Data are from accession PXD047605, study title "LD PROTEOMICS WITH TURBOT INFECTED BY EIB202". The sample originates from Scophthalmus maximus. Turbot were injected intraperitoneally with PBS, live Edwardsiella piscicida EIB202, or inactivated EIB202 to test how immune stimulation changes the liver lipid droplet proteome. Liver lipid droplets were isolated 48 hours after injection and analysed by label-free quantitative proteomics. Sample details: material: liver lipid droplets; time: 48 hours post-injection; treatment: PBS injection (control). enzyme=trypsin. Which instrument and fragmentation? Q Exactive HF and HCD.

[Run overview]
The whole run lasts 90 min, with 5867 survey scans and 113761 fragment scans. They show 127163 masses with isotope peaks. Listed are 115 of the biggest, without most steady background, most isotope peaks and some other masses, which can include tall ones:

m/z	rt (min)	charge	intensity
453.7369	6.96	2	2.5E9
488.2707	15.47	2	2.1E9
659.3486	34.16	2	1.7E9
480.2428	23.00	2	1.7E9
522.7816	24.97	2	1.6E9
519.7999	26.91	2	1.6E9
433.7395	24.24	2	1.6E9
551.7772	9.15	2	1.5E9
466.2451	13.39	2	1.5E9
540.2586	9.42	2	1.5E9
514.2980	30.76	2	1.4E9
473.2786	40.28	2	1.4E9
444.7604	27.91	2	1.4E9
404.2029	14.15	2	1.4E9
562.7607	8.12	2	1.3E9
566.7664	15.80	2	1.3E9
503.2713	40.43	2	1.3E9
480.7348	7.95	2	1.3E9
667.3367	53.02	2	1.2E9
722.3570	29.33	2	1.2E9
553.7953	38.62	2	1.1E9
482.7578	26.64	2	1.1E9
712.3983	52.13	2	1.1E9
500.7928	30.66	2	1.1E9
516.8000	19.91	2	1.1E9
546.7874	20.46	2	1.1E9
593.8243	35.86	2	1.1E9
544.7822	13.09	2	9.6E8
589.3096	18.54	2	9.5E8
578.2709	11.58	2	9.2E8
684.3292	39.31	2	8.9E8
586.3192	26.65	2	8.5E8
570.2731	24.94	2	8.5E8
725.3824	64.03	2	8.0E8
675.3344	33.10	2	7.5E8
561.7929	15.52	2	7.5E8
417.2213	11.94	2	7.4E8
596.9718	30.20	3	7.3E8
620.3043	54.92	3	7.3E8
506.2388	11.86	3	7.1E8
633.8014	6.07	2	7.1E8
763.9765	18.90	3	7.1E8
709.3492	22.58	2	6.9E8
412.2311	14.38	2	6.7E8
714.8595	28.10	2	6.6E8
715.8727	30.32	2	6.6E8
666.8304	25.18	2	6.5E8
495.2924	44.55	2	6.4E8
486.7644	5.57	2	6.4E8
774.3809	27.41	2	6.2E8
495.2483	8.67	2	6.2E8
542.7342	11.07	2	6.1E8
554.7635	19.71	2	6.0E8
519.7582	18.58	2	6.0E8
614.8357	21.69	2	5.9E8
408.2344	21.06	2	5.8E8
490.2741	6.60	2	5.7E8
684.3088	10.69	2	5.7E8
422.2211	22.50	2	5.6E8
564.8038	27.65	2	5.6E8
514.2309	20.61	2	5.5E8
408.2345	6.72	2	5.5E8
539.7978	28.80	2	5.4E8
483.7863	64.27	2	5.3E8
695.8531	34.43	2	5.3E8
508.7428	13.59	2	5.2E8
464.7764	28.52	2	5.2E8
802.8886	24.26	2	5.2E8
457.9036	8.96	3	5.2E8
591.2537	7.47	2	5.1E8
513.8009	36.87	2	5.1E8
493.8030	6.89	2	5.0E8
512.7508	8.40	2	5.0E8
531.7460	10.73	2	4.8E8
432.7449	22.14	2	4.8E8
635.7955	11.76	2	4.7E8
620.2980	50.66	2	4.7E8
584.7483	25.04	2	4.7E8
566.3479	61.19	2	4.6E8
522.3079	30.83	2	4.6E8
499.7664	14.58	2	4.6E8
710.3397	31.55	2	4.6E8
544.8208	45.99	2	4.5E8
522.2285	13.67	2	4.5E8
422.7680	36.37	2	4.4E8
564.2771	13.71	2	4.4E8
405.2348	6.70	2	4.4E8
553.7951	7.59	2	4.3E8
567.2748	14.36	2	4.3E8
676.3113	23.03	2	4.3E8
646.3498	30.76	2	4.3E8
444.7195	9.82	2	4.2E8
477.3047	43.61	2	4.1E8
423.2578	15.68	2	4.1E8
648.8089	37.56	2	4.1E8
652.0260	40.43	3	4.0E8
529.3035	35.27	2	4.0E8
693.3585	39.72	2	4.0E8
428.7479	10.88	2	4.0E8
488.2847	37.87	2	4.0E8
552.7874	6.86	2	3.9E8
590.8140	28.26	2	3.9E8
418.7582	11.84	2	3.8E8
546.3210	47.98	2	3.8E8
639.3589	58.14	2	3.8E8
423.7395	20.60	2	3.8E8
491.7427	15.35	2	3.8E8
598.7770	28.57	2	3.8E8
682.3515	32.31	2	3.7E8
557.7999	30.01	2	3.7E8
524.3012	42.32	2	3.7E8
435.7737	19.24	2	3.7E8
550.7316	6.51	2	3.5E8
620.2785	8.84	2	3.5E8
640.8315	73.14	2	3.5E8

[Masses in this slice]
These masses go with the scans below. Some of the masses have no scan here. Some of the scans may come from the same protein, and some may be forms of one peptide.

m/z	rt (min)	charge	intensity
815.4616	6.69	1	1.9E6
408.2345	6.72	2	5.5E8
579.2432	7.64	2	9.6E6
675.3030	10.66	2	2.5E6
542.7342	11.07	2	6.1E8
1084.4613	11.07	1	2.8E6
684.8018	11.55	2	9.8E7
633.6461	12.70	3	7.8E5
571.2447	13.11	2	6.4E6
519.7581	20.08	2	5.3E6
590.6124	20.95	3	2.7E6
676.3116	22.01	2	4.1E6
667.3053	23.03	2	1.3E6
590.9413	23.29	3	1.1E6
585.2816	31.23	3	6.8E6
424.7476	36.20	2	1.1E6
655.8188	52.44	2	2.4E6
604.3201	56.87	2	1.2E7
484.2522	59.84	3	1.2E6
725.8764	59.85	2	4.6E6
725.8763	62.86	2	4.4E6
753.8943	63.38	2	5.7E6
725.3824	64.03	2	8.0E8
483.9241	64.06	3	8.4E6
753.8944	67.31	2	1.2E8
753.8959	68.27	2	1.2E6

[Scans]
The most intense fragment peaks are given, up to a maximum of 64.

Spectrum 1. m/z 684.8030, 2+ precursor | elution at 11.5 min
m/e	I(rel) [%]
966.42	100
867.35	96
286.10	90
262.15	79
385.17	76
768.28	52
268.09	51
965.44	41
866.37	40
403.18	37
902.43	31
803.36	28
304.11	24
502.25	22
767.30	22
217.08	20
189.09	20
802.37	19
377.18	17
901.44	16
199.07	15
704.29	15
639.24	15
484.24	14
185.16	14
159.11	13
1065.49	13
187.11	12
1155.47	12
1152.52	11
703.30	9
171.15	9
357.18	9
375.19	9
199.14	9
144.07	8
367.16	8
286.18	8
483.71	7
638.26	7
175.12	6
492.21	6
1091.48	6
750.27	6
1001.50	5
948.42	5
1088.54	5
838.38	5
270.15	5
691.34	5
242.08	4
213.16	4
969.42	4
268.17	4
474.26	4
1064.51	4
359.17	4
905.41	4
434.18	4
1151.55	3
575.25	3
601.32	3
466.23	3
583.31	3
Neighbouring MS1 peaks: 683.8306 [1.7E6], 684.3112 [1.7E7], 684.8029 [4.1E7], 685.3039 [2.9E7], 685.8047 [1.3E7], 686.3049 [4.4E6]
Top hit: DTSVVVEM(ox)DN(deam)SR (99%)
Peaks accounted for:
* 159.11 = int SV-CO
* 171.15 = int VV-CO
* 175.12 = y1
* 187.11 = int SV
* 189.09 = a2
* 199.07 = b2-H2O
* 199.14 = int VV
* 217.08 = b2
* 262.15 = y2
* 268.17 = int SVV-H2O
* 286.10 = b3-H2O
* 286.18 = int SVV
* 304.11 = b3
* 359.17 = y3-H2O
* 375.19 = a4
* 377.18 = y3
* 385.17 = b4-H2O
* 403.18 = b4
* 434.18 = y7++
* 474.26 = a5
* 483.71 = y8++
* 484.24 = b5-H2O
* 492.21 = y4
* 502.25 = b5
* 575.25 = y5-CH4SO
* 583.31 = b6-H2O
* 601.32 = b6
* 639.24 = y5
* 704.29 = y6-CH4SO
* 750.27 = y6-H2O
* 768.28 = y6
* 803.36 = y7-CH4SO
* 867.35 = y7
* 902.43 = y8-CH4SO
* 948.42 = y8-H2O
* 966.42 = y8
* 1065.49 = y9
* 1152.52 = y10

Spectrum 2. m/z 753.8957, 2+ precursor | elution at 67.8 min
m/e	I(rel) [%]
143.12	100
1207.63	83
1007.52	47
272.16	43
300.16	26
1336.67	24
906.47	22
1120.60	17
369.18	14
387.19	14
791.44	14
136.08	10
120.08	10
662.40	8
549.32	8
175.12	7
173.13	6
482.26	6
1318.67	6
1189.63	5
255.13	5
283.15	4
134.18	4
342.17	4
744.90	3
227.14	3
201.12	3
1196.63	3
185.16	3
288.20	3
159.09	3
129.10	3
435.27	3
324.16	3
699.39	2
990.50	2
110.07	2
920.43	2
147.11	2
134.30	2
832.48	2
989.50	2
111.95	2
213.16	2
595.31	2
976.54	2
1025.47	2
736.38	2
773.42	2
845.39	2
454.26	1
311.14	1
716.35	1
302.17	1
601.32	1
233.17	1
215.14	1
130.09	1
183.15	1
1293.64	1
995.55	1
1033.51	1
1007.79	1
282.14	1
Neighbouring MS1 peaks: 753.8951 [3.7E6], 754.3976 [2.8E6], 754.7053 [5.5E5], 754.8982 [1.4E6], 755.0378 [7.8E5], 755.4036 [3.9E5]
Top hit: (cam)-LESLTDEINFLR (75%)
Peaks accounted for:
* 120.08 = immonium F
* 143.12 = a1
* 173.13 = int SL-CO
* 175.12 = y1
* 201.12 = int SL
* 215.14 = int LT
* 272.16 = a2
* 282.14 = b2-H2O
* 288.20 = y2
* 300.16 = b2
* 302.17 = int SLT
* 369.18 = b3-H2O
* 387.19 = b3
* 435.27 = y3
* 482.26 = b4-H2O
* 549.32 = y4
* 595.31 = y10-H2O++
* 601.32 = b5
* 662.40 = y5
* 716.35 = b6
* 791.44 = y6
* 845.39 = b7
* 906.47 = y7
* 989.50 = y8-H2O
* 990.50 = y8-NH3
* 1007.52 = y8
* 1120.60 = y9
* 1189.63 = y10-H2O
* 1207.63 = y10
* 1318.67 = y11-H2O
* 1336.67 = y11

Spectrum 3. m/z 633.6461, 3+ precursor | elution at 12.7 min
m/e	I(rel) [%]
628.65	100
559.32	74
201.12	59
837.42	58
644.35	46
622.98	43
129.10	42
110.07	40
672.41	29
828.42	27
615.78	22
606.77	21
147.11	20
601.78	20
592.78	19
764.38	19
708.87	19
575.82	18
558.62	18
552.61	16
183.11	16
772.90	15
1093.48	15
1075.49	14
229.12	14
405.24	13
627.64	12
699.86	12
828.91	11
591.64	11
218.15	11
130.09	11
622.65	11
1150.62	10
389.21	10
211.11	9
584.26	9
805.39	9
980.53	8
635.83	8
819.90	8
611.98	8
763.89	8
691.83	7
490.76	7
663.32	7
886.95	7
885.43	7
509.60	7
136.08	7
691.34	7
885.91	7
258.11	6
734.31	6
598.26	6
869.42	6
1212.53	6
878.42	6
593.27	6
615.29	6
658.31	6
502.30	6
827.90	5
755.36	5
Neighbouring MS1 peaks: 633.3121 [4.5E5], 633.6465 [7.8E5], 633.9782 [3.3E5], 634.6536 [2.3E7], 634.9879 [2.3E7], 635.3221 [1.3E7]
Top hit: KDVDEAYM(ox)NKVELEAK as its M+1 isotope (65%)
Peaks accounted for:
* 129.10 = y1-H2O
* 130.09 = y1-NH3
* 136.08 = immonium Y
* 147.11 = y1
* 201.12 = y2-NH3
* 218.15 = y2
* 611.98 = p-CH4SO+++
* 627.64 = p-NH3+++
* 658.31 = b6
* 827.90 = y14++
* 885.43 = y15++

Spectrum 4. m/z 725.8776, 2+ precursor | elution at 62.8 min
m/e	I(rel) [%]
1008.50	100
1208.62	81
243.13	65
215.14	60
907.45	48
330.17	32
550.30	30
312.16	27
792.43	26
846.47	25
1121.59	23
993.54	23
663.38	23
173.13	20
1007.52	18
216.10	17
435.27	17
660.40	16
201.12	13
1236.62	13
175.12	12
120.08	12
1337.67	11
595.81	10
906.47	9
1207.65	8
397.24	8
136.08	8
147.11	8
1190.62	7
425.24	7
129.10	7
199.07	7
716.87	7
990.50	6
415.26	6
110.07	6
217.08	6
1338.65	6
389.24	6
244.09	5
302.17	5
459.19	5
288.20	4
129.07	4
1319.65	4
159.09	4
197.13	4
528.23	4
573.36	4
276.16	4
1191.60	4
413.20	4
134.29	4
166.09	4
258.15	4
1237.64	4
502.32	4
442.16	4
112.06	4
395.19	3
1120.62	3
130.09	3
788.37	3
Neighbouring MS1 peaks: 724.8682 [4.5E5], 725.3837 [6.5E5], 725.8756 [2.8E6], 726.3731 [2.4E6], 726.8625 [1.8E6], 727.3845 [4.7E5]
Top hit: LESLTDEIN(deam)FLR (99%)
Peaks accounted for:
* 120.08 = immonium F
* 173.13 = int SL-CO
* 175.12 = y1
* 199.07 = int ES-H2O
* 201.12 = int SL
* 215.14 = a2
* 217.08 = int ES
* 243.13 = b2
* 288.20 = y2
* 302.17 = a3
* 312.16 = b3-H2O
* 330.17 = b3
* 425.24 = b4-H2O
* 435.27 = y3
* 550.30 = y4
* 595.81 = y10-H2O++
* 663.38 = y5
* 716.87 = p-H2O++
* 788.37 = b7
* 792.43 = y6
* 907.45 = y7
* 1008.50 = y8
* 1121.59 = y9
* 1190.62 = y10-H2O
* 1208.62 = y10
* 1319.65 = y11-H2O
* 1337.67 = y11

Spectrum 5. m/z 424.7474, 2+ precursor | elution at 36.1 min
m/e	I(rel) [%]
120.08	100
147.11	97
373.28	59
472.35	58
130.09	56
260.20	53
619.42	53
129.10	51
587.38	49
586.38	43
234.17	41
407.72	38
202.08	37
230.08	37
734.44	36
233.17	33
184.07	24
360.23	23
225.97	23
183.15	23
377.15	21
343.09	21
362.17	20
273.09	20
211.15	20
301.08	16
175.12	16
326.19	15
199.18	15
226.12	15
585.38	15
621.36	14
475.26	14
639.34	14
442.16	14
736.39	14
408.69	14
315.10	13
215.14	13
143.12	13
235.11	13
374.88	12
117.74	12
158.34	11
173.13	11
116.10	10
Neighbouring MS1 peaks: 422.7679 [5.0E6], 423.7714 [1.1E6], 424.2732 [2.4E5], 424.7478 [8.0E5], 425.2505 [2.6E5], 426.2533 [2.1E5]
Top hit: NDFVILK (50%) / NDFVLIK (50%)
These differ only by I and L, which have the same mass.
Peaks accounted for (best match):
* 120.08 = immonium F
* 129.10 = y1-H2O
* 130.09 = y1-NH3
* 147.11 = y1
* 202.08 = a2
* 230.08 = b2
* 260.20 = y2
* 360.23 = int FVI
* 373.28 = y3
* 377.15 = b3
* 472.35 = y4
* 619.42 = y5
* 734.44 = y6

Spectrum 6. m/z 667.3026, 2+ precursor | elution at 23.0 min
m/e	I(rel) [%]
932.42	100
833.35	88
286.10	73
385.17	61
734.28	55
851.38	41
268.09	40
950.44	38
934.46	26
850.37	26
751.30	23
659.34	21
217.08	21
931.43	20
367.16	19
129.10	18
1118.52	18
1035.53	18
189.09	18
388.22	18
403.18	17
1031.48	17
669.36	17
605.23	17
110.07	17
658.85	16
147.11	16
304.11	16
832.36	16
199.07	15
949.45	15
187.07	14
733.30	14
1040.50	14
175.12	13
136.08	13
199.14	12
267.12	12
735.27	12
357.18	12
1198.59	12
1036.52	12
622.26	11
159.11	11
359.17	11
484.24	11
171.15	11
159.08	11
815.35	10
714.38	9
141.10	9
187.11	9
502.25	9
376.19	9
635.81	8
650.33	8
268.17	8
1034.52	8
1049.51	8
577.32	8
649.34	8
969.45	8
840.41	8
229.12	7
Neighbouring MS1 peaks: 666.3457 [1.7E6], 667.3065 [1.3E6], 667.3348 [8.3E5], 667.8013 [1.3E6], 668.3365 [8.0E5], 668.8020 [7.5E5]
Top hit: DTS(-h2o)VVVEMDNSR (70%) / DTSVVVE(-h2o)MDNSR (5%) / DT(-h2o)SVVVEMDNSR (5%)
Positional isomers that this scan does not fully resolve.
Peaks accounted for (best match):
* 171.15 = int VV-CO
* 175.12 = y1
* 189.09 = a2
* 199.07 = b2-H2O
* 199.14 = int VV
* 217.08 = b2
* 229.12 = int VE
* 268.09 = b3-H2O
* 268.17 = int S(-h2o)VV
* 286.10 = b3
* 357.18 = a4
* 359.17 = y3-NH3
* 367.16 = b4-H2O
* 376.19 = y3
* 385.17 = b4
* 484.24 = b5
* 605.23 = y5-NH3
* 622.26 = y5
* 733.30 = y6-H2O
* 734.28 = y6-NH3
* 751.30 = y6
* 832.36 = y7-H2O
* 833.35 = y7-NH3
* 850.37 = y7
* 931.43 = y8-H2O
* 932.42 = y8-NH3
* 949.45 = y8
* 1031.48 = y9-NH3

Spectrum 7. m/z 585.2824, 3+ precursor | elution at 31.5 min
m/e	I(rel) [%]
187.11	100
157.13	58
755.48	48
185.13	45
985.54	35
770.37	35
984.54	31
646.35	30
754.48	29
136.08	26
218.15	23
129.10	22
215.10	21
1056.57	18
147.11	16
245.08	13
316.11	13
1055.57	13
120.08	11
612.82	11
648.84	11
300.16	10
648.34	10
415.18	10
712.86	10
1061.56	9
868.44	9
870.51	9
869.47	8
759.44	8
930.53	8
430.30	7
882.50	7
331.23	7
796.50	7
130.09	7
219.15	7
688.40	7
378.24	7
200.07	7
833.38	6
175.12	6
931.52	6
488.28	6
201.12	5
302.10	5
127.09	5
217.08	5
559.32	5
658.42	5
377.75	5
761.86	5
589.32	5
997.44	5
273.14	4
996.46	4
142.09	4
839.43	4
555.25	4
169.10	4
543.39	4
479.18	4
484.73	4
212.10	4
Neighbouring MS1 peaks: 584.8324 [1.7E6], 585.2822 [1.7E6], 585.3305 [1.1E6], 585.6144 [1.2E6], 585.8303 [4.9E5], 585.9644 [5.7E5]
Top hit: DVDEAYMNKVELEAK (99%)
Peaks accounted for:
* 129.10 = y1-H2O
* 130.09 = y1-NH3
* 136.08 = immonium Y
* 147.11 = y1
* 187.11 = a2
* 201.12 = y2-NH3
* 215.10 = b2
* 218.15 = y2
* 219.15 = y2 13C
* 316.11 = int DEA
* 479.18 = int DEAY
* 589.32 = y5
* 612.82 = y10++
* 648.34 = y11++
* 648.84 = y11++ 13C
* 688.40 = y6
* 712.86 = y12++
* 761.86 = y13-NH3++
* 770.37 = y13++
* 930.53 = y8
* 1061.56 = y9
Probable co-eluting peptide: LADDPNIVIAK (2+, m/z 584.83): b2 185.13, b3 300.16, y3 331.23, b4 415.18, y4 430.30, y5 543.39, y7 754.48, y9 984.54, y10 1055.57

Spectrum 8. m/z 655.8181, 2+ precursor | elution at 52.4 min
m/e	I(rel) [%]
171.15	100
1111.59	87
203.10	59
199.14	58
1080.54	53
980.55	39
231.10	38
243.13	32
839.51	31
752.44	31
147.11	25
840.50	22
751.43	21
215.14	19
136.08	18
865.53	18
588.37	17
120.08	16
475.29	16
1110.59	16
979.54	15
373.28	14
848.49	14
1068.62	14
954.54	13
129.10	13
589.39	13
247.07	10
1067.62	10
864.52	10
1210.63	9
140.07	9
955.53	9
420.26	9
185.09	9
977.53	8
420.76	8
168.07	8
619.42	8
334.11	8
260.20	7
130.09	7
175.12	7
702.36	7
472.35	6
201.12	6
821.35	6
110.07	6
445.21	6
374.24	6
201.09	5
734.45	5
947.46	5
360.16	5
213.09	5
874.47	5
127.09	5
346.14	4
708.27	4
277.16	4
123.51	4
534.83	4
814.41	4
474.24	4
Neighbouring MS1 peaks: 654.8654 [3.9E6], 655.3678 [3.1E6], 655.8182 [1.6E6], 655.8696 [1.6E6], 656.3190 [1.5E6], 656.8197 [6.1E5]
Top hit: TECENDFVLIK (99%)
Peaks accounted for:
* 120.08 = immonium F
* 129.10 = y1-H2O
* 130.09 = y1-NH3
* 147.11 = y1
* 203.10 = a2
* 213.09 = b2-H2O
* 231.10 = b2
* 260.20 = y2
* 334.11 = b3
* 373.28 = y3
* 472.35 = y4
* 619.42 = y5
* 734.45 = y6
* 848.49 = y7
* 977.53 = y8
* 1080.54 = y9

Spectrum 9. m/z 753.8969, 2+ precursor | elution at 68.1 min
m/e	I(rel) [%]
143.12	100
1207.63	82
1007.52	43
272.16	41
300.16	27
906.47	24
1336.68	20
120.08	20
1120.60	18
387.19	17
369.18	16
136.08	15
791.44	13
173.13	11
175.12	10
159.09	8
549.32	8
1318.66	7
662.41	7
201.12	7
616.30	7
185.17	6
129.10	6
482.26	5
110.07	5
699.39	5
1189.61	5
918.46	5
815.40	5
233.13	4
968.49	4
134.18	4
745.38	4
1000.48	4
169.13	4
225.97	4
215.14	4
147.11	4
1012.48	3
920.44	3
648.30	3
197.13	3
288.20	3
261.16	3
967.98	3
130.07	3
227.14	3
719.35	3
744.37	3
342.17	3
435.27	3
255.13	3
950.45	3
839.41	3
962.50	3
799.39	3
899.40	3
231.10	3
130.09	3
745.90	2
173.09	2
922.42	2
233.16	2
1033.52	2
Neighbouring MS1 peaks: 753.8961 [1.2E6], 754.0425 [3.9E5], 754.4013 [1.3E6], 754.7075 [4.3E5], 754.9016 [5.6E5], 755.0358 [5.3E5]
Compared with scan 4, this peptide measures about 56.04 Da heavier. Shared peaks include that scan's y1, y2 and y3.
Top hit: (cam)-LESLTDEINFLR (80%)
Peaks accounted for:
* 120.08 = immonium F
* 143.12 = a1
* 173.13 = int SL-CO
* 175.12 = y1
* 197.13 = int LT-H2O
* 201.12 = int SL
* 215.14 = int LT
* 233.16 = int FL-CO
* 261.16 = int FL
* 272.16 = a2
* 288.20 = y2
* 300.16 = b2
* 369.18 = b3-H2O
* 387.19 = b3
* 435.27 = y3
* 482.26 = b4-H2O
* 549.32 = y4
* 745.38 = p-NH3++
* 791.44 = y6
* 906.47 = y7
* 1007.52 = y8
* 1120.60 = y9
* 1189.61 = y10-H2O
* 1207.63 = y10
* 1318.66 = y11-H2O
* 1336.68 = y11

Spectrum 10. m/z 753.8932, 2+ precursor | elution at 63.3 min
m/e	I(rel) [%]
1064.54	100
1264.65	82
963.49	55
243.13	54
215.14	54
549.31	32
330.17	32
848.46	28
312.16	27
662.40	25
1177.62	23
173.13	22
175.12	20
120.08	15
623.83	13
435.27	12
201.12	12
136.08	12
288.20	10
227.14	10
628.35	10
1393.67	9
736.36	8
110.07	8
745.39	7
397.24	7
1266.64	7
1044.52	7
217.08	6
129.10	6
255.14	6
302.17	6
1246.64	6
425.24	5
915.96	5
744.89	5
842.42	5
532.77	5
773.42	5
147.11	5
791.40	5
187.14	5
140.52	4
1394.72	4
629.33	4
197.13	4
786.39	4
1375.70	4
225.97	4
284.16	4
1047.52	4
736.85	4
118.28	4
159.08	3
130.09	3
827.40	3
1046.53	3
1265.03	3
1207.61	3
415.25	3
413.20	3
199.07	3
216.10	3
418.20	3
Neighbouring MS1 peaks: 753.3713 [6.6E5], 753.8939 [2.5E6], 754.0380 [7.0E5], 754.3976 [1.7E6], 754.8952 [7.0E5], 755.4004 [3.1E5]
Against scan 4, the neutral mass is about 56.03 Da heavier. The peaks in common include scan 4's b2, b3, y1, y2 and y3. Moved by the same mass: scan 4's y6 to 848.46, y7 to 963.49, y8 to 1064.54, y9 to 1177.62, y10 to 1264.65.
Top hit: LESLTDE(cam)INFLR (75%)
Peaks accounted for:
* 120.08 = immonium F
* 173.13 = int SL-CO
* 175.12 = y1
* 199.07 = int ES-H2O
* 201.12 = int SL
* 215.14 = a2
* 217.08 = int ES
* 243.13 = b2
* 288.20 = y2
* 302.17 = a3
* 312.16 = b3-H2O
* 330.17 = b3
* 425.24 = b4-H2O
* 435.27 = y3
* 532.77 = y8++
* 549.31 = y4
* 623.83 = y10-H2O++
* 662.40 = y5
* 744.89 = p-H2O++
* 745.39 = p-H2O++ 13C
* 848.46 = y6
* 963.49 = y7
* 1046.53 = y8-H2O
* 1047.52 = y8-NH3
* 1064.54 = y8
* 1177.62 = y9
* 1246.64 = y10-H2O
* 1264.65 = y10

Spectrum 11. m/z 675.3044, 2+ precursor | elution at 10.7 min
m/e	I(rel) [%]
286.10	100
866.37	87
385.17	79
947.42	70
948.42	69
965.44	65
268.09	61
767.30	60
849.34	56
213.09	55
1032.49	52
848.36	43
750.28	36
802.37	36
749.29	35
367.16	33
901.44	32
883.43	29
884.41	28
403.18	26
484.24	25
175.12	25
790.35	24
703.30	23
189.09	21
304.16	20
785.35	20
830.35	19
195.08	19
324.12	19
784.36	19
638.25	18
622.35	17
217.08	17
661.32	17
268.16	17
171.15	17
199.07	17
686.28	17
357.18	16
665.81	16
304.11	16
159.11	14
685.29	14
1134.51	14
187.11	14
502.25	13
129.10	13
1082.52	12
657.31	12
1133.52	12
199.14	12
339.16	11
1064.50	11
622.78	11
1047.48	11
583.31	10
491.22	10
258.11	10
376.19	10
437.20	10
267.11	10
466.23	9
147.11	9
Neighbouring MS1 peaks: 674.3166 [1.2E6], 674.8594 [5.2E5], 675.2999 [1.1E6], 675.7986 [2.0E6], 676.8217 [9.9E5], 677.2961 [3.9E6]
Against scan 1, the neutral mass is about 19.00 Da lighter. Shared peaks include that scan's b2 and y1. Shifted by that mass: scan 1's y10 to 1133.52.
Top hit: DTS(-h2o)VVVEM(ox)DNSR (85%)
Peaks accounted for:
* 171.15 = int VV-CO
* 175.12 = y1
* 189.09 = a2
* 199.07 = b2-H2O
* 199.14 = int VV
* 217.08 = b2
* 258.11 = a3
* 268.09 = b3-H2O
* 268.16 = int S(-h2o)VV
* 286.10 = b3
* 357.18 = a4
* 367.16 = b4-H2O
* 376.19 = y3
* 385.17 = b4
* 466.23 = b5-H2O
* 484.24 = b5
* 491.22 = y4
* 583.31 = b6
* 638.25 = y5
* 703.30 = y6-CH4SO
* 749.29 = y6-H2O
* 750.28 = y6-NH3
* 767.30 = y6
* 802.37 = y7-CH4SO
* 848.36 = y7-H2O
* 849.34 = y7-NH3
* 866.37 = y7
* 901.44 = y8-CH4SO
* 947.42 = y8-H2O
* 948.42 = y8-NH3
* 965.44 = y8
* 1047.48 = y9-NH3
* 1064.50 = y9
* 1133.52 = y10

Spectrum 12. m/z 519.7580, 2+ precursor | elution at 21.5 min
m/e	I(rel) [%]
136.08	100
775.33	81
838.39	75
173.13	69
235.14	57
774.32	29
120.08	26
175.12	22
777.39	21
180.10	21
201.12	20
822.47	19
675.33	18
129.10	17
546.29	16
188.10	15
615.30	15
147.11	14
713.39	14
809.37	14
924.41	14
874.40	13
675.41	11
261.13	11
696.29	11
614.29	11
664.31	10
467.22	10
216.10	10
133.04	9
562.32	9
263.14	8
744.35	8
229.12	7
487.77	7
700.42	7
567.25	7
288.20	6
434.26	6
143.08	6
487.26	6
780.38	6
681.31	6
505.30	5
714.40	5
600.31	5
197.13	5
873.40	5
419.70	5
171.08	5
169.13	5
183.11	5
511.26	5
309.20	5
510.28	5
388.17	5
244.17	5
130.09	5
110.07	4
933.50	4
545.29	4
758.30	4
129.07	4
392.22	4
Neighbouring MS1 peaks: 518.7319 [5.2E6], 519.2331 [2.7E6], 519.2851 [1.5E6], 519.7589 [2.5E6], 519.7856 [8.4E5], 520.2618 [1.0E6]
Top hit: SIYEEELR (99%)
Peaks accounted for:
* 136.08 = immonium Y
* 173.13 = a2
* 175.12 = y1
* 183.11 = b2-H2O
* 201.12 = b2
* 288.20 = y2
* 419.70 = y6++
* 546.29 = y4
* 675.33 = y5
* 838.39 = y6
Probable co-eluting peptide: YVC(cam)FYER (2+, m/z 518.73): b2 263.14, y3 467.22, y4 614.29, y5 774.32, y6 873.40

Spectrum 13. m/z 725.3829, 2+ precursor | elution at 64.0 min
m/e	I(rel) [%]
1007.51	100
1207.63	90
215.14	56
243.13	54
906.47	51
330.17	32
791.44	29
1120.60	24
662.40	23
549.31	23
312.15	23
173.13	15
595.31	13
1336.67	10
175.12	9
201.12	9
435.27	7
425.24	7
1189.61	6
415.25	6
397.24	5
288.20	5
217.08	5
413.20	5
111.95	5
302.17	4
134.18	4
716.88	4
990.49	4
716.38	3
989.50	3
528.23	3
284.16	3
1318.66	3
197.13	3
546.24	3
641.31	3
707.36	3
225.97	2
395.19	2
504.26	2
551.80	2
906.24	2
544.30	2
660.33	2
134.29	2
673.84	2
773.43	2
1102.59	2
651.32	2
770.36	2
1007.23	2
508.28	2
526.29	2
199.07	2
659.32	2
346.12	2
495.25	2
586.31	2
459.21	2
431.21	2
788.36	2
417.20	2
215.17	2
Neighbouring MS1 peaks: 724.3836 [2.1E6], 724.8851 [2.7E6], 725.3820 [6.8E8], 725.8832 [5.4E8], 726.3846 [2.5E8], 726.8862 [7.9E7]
Compared with scan 4, this peptide measures about 0.99 Da lighter. Shared peaks include scan 4's b2, b3, b7, y1, y2 and y3. Shifted by that mass: scan 4's y4 to 549.31, y5 to 662.40, y6 to 791.44, y7 to 906.47, y8 to 1007.51.
Top hit: LESLTDEINFLR (99%)
Peaks accounted for:
* 173.13 = int SL-CO
* 175.12 = y1
* 199.07 = int ES-H2O
* 201.12 = int SL
* 215.14 = a2
* 217.08 = int ES
* 243.13 = b2
* 288.20 = y2
* 302.17 = a3
* 312.15 = b3-H2O
* 330.17 = b3
* 346.12 = int TDE
* 417.20 = int SLTD
* 425.24 = b4-H2O
* 431.21 = int ESLT
* 435.27 = y3
* 459.21 = int LTDE
* 495.25 = y8-H2O++
* 504.26 = y8++
* 526.29 = b5-H2O
* 544.30 = b5
* 549.31 = y4
* 551.80 = y9-H2O++
* 595.31 = y10-H2O++
* 641.31 = b6-H2O
* 659.32 = b6
* 662.40 = y5
* 716.38 = p-H2O++
* 716.88 = p-H2O++ 13C
* 770.36 = b7-H2O
* 773.43 = y6-H2O
* 788.36 = b7
* 791.44 = y6
* 906.47 = y7
* 989.50 = y8-H2O
* 990.49 = y8-NH3
* 1007.51 = y8
* 1102.59 = y9-H2O
* 1120.60 = y9
* 1207.63 = y10
* 1318.66 = y11-H2O
* 1336.67 = y11

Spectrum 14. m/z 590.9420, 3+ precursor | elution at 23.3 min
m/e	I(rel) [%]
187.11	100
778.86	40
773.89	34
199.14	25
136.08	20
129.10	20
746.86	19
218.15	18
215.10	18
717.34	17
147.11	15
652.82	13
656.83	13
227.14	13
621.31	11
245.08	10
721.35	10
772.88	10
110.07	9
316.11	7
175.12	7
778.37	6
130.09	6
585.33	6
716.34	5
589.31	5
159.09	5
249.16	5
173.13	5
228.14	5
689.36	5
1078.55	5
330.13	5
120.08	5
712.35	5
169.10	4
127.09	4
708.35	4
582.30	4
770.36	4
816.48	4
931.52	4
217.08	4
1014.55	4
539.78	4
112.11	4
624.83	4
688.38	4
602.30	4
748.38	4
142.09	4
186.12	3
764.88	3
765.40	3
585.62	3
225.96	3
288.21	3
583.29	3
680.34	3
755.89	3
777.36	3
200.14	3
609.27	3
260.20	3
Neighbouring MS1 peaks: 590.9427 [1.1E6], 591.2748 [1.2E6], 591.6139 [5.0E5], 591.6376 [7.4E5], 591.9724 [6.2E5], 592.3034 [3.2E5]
Compared with scan 7, this peptide measures about 16.98 Da heavier. The peaks in common include that scan's b2, y1, y2, y5 and y6. Shifted by that mass, divided by the ion's charge: scan 7's y9 to 1078.55, y10++ to 621.31, y11++ to 656.83, y12++ to 721.35, y13++ to 778.86.
Top hit: DVDEAYM(ox)N(deam)KVELEAK (98%)
Peaks accounted for:
* 129.10 = y1-H2O
* 130.09 = y1-NH3
* 136.08 = immonium Y
* 147.11 = y1
* 187.11 = a2
* 200.14 = y2-H2O
* 215.10 = b2
* 217.08 = int DE-CO
* 218.15 = y2
* 245.08 = int DE
* 316.11 = int DEA
* 330.13 = b3
* 539.78 = y9++
* 589.31 = y5
* 621.31 = y10++
* 656.83 = y11++
* 688.38 = y6
* 712.35 = y12-H2O++
* 721.35 = y12++
* 746.86 = y13-CH4SO++
* 770.36 = y13-NH3++
* 778.86 = y13++
* 816.48 = y7
* 931.52 = y8
* 1014.55 = y9-CH4SO
* 1078.55 = y9

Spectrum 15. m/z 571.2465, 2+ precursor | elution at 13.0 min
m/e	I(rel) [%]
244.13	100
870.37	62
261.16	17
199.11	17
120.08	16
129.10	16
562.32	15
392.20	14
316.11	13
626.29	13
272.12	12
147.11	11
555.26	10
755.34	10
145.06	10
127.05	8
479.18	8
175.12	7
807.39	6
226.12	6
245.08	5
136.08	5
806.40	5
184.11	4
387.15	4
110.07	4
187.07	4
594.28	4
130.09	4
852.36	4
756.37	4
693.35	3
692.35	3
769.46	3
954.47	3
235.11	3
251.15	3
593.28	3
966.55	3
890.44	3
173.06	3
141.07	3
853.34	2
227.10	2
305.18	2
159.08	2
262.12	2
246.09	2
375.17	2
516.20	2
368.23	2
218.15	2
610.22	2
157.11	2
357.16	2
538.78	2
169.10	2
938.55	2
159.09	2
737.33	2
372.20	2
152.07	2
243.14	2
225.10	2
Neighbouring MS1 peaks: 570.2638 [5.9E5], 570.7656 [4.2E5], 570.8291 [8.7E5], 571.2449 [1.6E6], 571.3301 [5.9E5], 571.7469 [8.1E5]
Top hit: (cam)-DVDEAYMNK (80%) / D(cam)VDEAYMNK (10%)
Positional isomers that this scan does not fully resolve.
Peaks accounted for (best match):
* 129.10 = y1-H2O
* 130.09 = y1-NH3
* 136.08 = immonium Y
* 145.06 = a1
* 147.11 = y1
* 173.06 = b1
* 235.11 = int AY
* 243.14 = y2-H2O
* 244.13 = a2
* 245.08 = int DE
* 246.09 = int MN
* 261.16 = y2
* 272.12 = b2
* 316.11 = int DEA
* 375.17 = y3-NH3
* 387.15 = b3
* 392.20 = y3
* 479.18 = int DEAY
* 555.26 = y4
* 626.29 = y5
* 737.33 = y6-H2O
* 755.34 = y6
* 853.34 = y7-NH3
* 870.37 = y7

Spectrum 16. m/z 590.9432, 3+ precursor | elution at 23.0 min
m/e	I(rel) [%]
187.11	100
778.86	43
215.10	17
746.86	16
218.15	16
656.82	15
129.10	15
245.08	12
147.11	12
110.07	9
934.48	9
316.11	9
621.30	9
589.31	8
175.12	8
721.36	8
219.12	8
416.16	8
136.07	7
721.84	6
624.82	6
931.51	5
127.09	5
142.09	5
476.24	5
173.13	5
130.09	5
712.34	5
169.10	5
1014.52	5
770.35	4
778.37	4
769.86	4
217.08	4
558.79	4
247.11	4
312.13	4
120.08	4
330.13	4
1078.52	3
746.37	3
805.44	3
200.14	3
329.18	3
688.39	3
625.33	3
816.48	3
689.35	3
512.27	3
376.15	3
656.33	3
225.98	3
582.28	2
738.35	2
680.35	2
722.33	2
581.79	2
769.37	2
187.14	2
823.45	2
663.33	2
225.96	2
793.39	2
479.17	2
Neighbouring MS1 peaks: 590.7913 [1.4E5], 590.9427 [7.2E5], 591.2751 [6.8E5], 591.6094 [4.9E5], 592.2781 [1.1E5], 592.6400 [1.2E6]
Same precursor as scan 14 and at about the same time. The peaks in common include scan 14's y5, y6, y7, y8, y10++, y11++, y12++ and y13++.
Top hit: DVDEAYM(ox)N(deam)KVELEAK (99%)
Peaks accounted for:
* 129.10 = y1-H2O
* 130.09 = y1-NH3
* 136.07 = immonium Y
* 147.11 = y1
* 187.11 = a2
* 200.14 = y2-H2O
* 215.10 = b2
* 217.08 = int DE-CO
* 218.15 = y2
* 245.08 = int DE
* 316.11 = int DEA
* 329.18 = y3-H2O
* 330.13 = b3
* 479.17 = int DEAY
* 589.31 = y5
* 621.30 = y10++
* 656.82 = y11++
* 688.39 = y6
* 712.34 = y12-H2O++
* 721.36 = y12++
* 746.86 = y13-CH4SO++
* 769.86 = y13-H2O++
* 770.35 = y13-NH3++
* 778.86 = y13++
* 816.48 = y7
* 931.51 = y8

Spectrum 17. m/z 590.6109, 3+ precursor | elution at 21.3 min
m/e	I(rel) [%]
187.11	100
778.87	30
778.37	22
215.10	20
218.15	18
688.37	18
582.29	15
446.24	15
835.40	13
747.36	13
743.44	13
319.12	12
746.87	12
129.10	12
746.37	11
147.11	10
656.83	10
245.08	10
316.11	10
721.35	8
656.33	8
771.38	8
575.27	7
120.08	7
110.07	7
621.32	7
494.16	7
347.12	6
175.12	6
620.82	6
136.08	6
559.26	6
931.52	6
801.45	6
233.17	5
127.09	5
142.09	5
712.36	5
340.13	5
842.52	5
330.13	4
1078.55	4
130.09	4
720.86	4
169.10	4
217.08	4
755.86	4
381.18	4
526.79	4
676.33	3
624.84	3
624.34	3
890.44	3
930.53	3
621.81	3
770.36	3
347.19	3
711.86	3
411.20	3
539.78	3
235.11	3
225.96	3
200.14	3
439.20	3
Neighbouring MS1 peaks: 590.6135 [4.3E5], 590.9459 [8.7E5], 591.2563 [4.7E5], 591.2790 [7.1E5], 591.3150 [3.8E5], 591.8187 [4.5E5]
Relative to scan 14, the neutral mass is about 0.99 Da lighter. Shared peaks include that scan's b2, b3, y1 and y2. Shifted by that mass, divided by the ion's charge: scan 14's y8 to 930.53, y10++ to 620.82, y11++ to 656.33, y12++ to 720.86, y13++ to 778.37.
Top hit: DVDEAYM(ox)NKVELEAK (99%)
Peaks accounted for:
* 129.10 = y1-H2O
* 130.09 = y1-NH3
* 136.08 = immonium Y
* 147.11 = y1
* 187.11 = a2
* 200.14 = y2-H2O
* 215.10 = b2
* 218.15 = y2
* 316.11 = int DEA
* 330.13 = b3
* 347.19 = y3
* 620.82 = y10++
* 621.32 = y10++ 13C
* 656.33 = y11++
* 656.83 = y11++ 13C
* 711.86 = y12-H2O++
* 720.86 = y12++
* 746.37 = y13-CH4SO++
* 746.87 = y13-CH4SO++ 13C
* 778.37 = y13++
* 778.87 = y13++ 13C
* 930.53 = y8

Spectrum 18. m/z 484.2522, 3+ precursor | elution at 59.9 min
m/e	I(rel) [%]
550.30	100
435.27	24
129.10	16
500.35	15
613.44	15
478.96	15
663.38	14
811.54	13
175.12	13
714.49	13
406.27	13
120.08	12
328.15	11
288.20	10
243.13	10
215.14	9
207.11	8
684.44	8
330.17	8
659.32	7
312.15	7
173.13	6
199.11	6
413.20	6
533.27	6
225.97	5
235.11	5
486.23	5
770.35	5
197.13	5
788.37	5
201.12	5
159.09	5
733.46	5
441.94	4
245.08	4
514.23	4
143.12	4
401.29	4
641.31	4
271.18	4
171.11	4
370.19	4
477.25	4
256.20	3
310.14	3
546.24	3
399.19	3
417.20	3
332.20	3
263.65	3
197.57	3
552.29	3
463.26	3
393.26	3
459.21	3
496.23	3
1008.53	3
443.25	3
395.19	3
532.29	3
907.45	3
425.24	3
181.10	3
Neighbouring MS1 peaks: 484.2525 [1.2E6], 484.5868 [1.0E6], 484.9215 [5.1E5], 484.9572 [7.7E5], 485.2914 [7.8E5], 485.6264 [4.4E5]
Same neutral mass as scan 4, at another charge, but 3 min earlier. Recurring here: scan 4's b3, b7, y1, y2, y3, y4, y5 and y7.
Top hit: LESLTDEIN(deam)FLR (99%)
Peaks accounted for:
* 120.08 = immonium F
* 173.13 = int SL-CO
* 175.12 = y1
* 201.12 = int SL
* 215.14 = a2
* 243.13 = b2
* 245.08 = int DE
* 271.18 = y2-NH3
* 288.20 = y2
* 312.15 = b3-H2O
* 330.17 = b3
* 332.20 = y5++
* 417.20 = int SLTD
* 425.24 = b4-H2O
* 435.27 = y3
* 443.25 = b4
* 459.21 = int LTDE
* 532.29 = y4-H2O
* 533.27 = y4-NH3
* 550.30 = y4
* 552.29 = y9-H2O++
* 641.31 = b6-H2O
* 659.32 = b6
* 663.38 = y5
* 770.35 = b7-H2O
* 788.37 = b7
* 907.45 = y7

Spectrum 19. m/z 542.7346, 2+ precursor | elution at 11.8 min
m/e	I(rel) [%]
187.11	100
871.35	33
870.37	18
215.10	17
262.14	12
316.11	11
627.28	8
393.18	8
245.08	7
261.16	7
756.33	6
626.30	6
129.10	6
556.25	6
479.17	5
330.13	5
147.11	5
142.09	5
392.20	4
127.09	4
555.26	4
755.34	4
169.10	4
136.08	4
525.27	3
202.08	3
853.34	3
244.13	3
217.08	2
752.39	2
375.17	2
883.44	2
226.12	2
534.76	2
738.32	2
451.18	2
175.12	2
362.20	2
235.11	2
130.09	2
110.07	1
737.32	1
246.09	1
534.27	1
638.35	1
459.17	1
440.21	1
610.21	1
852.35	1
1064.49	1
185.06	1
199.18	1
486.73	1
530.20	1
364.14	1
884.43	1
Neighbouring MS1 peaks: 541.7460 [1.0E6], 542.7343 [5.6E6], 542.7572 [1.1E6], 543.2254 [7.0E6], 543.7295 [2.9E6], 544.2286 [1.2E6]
Compared with scan 7, this peptide measures about 669.37 Da lighter. Recurring here: that scan's b2 and y1. Moved by the same mass: that scan's y8 to 261.16 (y2 here), y9 to 392.20 (y3 here).
Top hit: DVDEAYMNK (99%)
Peaks accounted for:
* 129.10 = y1-H2O
* 130.09 = y1-NH3
* 136.08 = immonium Y
* 147.11 = y1
* 187.11 = a2
* 215.10 = b2
* 217.08 = int DE-CO
* 235.11 = int AY
* 244.13 = y2-NH3
* 245.08 = int DE
* 261.16 = y2
* 316.11 = int DEA
* 330.13 = b3
* 375.17 = y3-NH3
* 392.20 = y3
* 459.17 = b4
* 479.17 = int DEAY
* 530.20 = b5
* 555.26 = y4
* 626.30 = y5
* 737.32 = y6-H2O
* 738.32 = y6-NH3
* 755.34 = y6
* 852.35 = y7-H2O
* 853.34 = y7-NH3
* 870.37 = y7
Probable co-eluting peptide: SNMNIYGASK (2+, m/z 542.76): b2 202.08, y4 362.20, y5 525.27, y6 638.35, y7 752.39, y8 883.44

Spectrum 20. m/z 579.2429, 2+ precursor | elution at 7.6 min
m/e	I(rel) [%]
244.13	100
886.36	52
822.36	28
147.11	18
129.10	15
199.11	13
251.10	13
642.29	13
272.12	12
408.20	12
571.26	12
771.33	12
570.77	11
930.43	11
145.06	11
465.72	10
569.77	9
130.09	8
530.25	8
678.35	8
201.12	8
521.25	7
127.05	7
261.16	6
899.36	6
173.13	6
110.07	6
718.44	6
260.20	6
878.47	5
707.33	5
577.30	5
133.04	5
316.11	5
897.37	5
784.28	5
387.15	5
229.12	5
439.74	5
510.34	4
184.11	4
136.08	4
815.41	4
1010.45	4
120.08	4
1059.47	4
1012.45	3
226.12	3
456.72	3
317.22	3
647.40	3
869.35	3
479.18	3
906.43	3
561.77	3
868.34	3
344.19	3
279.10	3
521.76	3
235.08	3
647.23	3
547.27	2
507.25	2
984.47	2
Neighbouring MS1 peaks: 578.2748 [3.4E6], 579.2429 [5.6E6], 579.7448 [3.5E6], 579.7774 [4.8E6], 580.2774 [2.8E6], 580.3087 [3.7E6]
Top hit: (cam)-DVDEAYM(ox)NK (55%) / D(cam)VDEAYM(ox)NK (10%)
Positional isomers that this scan does not fully resolve.
Peaks accounted for (best match):
* 129.10 = y1-H2O
* 130.09 = y1-NH3
* 136.08 = immonium Y
* 145.06 = a1
* 147.11 = y1
* 244.13 = a2
* 261.16 = y2
* 272.12 = b2
* 316.11 = int DEA
* 344.19 = y3-CH4SO
* 387.15 = b3
* 479.18 = int DEAY
* 507.25 = y4-CH4SO
* 571.26 = y4
* 642.29 = y5
* 707.33 = y6-CH4SO
* 771.33 = y6
* 822.36 = y7-CH4SO
* 886.36 = y7

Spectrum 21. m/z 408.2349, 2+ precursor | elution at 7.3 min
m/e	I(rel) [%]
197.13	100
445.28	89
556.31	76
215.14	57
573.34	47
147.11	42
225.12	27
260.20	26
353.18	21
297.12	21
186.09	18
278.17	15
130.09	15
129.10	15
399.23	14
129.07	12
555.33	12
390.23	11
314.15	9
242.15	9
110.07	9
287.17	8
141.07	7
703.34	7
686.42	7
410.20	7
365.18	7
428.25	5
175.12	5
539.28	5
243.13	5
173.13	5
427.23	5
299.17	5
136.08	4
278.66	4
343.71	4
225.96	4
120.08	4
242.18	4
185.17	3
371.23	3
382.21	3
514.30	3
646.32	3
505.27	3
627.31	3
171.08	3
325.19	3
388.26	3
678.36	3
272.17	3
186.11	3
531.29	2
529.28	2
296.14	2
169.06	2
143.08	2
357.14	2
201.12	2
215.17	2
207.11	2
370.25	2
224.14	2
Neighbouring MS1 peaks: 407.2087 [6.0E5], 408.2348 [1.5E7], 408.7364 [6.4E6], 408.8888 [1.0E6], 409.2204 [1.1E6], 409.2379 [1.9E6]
Top hit: ELQGQIK (99%)
Peaks accounted for:
* 129.10 = y1-H2O
* 130.09 = y1-NH3
* 147.11 = y1
* 186.09 = int QG
* 215.14 = a2
* 225.12 = b2-H2O
* 242.15 = int LQ
* 242.18 = y2-H2O
* 243.13 = b2
* 260.20 = y2
* 287.17 = y5++
* 299.17 = int LQG
* 314.15 = int QGQ
* 343.71 = y6++
* 353.18 = b3-H2O
* 370.25 = y3-H2O
* 388.26 = y3
* 399.23 = p-H2O++
* 410.20 = b4-H2O
* 427.23 = int LQGQ
* 428.25 = y4-NH3
* 445.28 = y4
* 556.31 = y5-NH3
* 573.34 = y5
* 686.42 = y6

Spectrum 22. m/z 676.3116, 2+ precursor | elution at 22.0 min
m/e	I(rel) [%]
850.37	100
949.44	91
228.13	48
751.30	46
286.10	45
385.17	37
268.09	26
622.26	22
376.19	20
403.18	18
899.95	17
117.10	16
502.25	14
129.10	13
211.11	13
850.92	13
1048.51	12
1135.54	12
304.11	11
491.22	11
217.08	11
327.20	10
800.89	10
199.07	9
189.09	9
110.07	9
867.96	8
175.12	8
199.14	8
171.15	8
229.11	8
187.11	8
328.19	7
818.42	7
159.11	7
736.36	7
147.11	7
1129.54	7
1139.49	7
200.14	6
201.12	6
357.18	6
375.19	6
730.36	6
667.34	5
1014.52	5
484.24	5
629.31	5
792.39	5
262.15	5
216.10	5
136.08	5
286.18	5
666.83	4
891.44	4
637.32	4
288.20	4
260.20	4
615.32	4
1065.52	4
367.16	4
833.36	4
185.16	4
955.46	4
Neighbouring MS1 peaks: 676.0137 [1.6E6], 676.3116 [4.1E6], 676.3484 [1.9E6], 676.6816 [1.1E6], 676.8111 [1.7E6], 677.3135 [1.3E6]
Compared with scan 11, the neutral mass is about 2.01 Da heavier. Shared peaks include scan 11's b2, y1, y3 and y4. Moved by the same mass: that scan's y10 to 1135.54.
Top hit: DTSVVVEMDNSR (99%)
Peaks accounted for:
* 159.11 = int SV-CO
* 171.15 = int VV-CO
* 175.12 = y1
* 187.11 = int SV
* 189.09 = a2
* 199.07 = b2-H2O
* 199.14 = int VV
* 217.08 = b2
* 262.15 = y2
* 286.10 = b3-H2O
* 286.18 = int SVV
* 304.11 = b3
* 328.19 = int VVE
* 375.19 = a4
* 376.19 = y3
* 385.17 = b4-H2O
* 403.18 = b4
* 484.24 = b5-H2O
* 491.22 = y4
* 502.25 = b5
* 622.26 = y5
* 730.36 = b7
* 751.30 = y6
* 850.37 = y7
* 949.44 = y8
* 1048.51 = y9
* 1135.54 = y10

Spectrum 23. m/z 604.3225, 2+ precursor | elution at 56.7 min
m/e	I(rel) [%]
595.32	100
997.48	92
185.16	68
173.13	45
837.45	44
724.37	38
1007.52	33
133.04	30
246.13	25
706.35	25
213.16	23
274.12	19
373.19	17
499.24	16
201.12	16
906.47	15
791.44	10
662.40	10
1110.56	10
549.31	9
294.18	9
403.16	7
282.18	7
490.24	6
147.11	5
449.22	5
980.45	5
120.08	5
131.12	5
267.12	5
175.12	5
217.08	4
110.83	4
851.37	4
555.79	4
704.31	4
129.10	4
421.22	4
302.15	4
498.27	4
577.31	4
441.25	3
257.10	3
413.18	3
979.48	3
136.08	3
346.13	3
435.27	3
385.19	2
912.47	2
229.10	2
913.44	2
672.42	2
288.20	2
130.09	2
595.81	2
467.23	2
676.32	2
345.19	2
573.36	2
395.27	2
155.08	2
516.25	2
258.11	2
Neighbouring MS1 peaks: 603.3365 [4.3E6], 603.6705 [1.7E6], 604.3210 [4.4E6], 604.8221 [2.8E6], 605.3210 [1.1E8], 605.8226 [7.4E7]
Relative to scan 13, this peptide measures about 242.12 Da lighter. Recurring here: scan 13's y1, y2, y3, y4, y5, y6, y7 and y8.
Top hit: SLTDEINFLR (99%)
Peaks accounted for:
* 120.08 = immonium F
* 173.13 = a2
* 175.12 = y1
* 201.12 = b2
* 288.20 = y2
* 346.13 = int TDE
* 435.27 = y3
* 549.31 = y4
* 595.81 = p-NH3++
* 662.40 = y5
* 791.44 = y6
* 906.47 = y7
* 1007.52 = y8

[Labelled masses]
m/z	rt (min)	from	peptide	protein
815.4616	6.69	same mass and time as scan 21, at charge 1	ELQGQIK	Keratin 8 (A0A8D2ZVV4) (or a close relative)
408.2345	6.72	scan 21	ELQGQIK	Keratin 8 (A0A8D2ZVV4) (or a close relative)
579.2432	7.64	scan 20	(cam)-DVDEAYM(ox)NK (uncertain)	Keratin 8 (A0A8D2ZVV4) (or a close relative), if the peptide is right
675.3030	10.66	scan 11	DTS(-h2o)VVVEM(ox)DNSR	Keratin 8 (A0A8D2ZVV4) (or a close relative)
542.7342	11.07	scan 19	DVDEAYMNK	Keratin 8 (A0A8D2ZVV4) (or a close relative)
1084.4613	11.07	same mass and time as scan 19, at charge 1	DVDEAYMNK	Keratin 8 (A0A8D2ZVV4) (or a close relative)
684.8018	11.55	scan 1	DTSVVVEM(ox)DN(deam)SR	Keratin 8 (A0A8D2ZVV4) (or a close relative)
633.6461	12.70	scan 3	KDVDEAYM(ox)NKVELEAK as its M+1 isotope (uncertain)	Keratin 8 (A0A8D2ZVV4) (or a close relative), if the peptide is right
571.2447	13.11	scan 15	(cam)-DVDEAYMNK (site uncertain)	Keratin 8 (A0A8D2ZVV4) (or a close relative)
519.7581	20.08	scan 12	SIYEEELR	Keratin 8 (A0A8D2ZVV4) (or a close relative)
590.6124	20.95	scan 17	DVDEAYM(ox)NKVELEAK	Keratin 8 (A0A8D2ZVV4) (or a close relative)
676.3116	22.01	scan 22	DTSVVVEMDNSR	Keratin 8 (A0A8D2ZVV4) (or a close relative)
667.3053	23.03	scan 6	DTS(-h2o)VVVEMDNSR (site uncertain)	Keratin 8 (A0A8D2ZVV4) (or a close relative)
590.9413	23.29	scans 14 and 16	DVDEAYM(ox)N(deam)KVELEAK	Keratin 8 (A0A8D2ZVV4) (or a close relative)
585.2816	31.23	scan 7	DVDEAYMNKVELEAK	Keratin 8 (A0A8D2ZVV4) (or a close relative)
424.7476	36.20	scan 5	NDFVILK (I or L uncertain)	Keratin 8 (A0A8D2ZVV4) (or a close relative)
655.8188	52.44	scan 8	TECENDFVLIK	Keratin 8 (A0A8D2ZVV4) (or a close relative)
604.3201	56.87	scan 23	SLTDEINFLR	Keratin 8 (A0A8D2ZVV4) (or a close relative)
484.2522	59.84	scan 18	LESLTDEIN(deam)FLR	Keratin 8 (A0A8D2ZVV4) (or a close relative)
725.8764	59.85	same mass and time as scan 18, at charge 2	LESLTDEIN(deam)FLR	Keratin 8 (A0A8D2ZVV4) (or a close relative)
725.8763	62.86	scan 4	LESLTDEIN(deam)FLR	Keratin 8 (A0A8D2ZVV4) (or a close relative)
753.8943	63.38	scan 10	LESLTDE(cam)INFLR (uncertain)	Keratin 8 (A0A8D2ZVV4) (or a close relative), if the peptide is right
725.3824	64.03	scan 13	LESLTDEINFLR	Keratin 8 (A0A8D2ZVV4) (or a close relative)
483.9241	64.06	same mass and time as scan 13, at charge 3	LESLTDEINFLR	Keratin 8 (A0A8D2ZVV4) (or a close relative)
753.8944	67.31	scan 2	(cam)-LESLTDEINFLR (uncertain)	Keratin 8 (A0A8D2ZVV4) (or a close relative), if the peptide is right
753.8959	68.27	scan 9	(cam)-LESLTDEINFLR (uncertain)	Keratin 8 (A0A8D2ZVV4) (or a close relative), if the peptide is right

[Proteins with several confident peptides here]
- Scans 1, 4, 5, 6, 7, 8, 11, 12, 13, 14, 15, 16, 17, 18, 19, 21, 22 and 23: 9 peptides of Keratin 8 (LOC118316376, A0A8D2ZVV4). These scans cover residues 314-324 and 326-379 of its 639 residues. Scans 2, 3, 9, 10 and 20 may belong here too.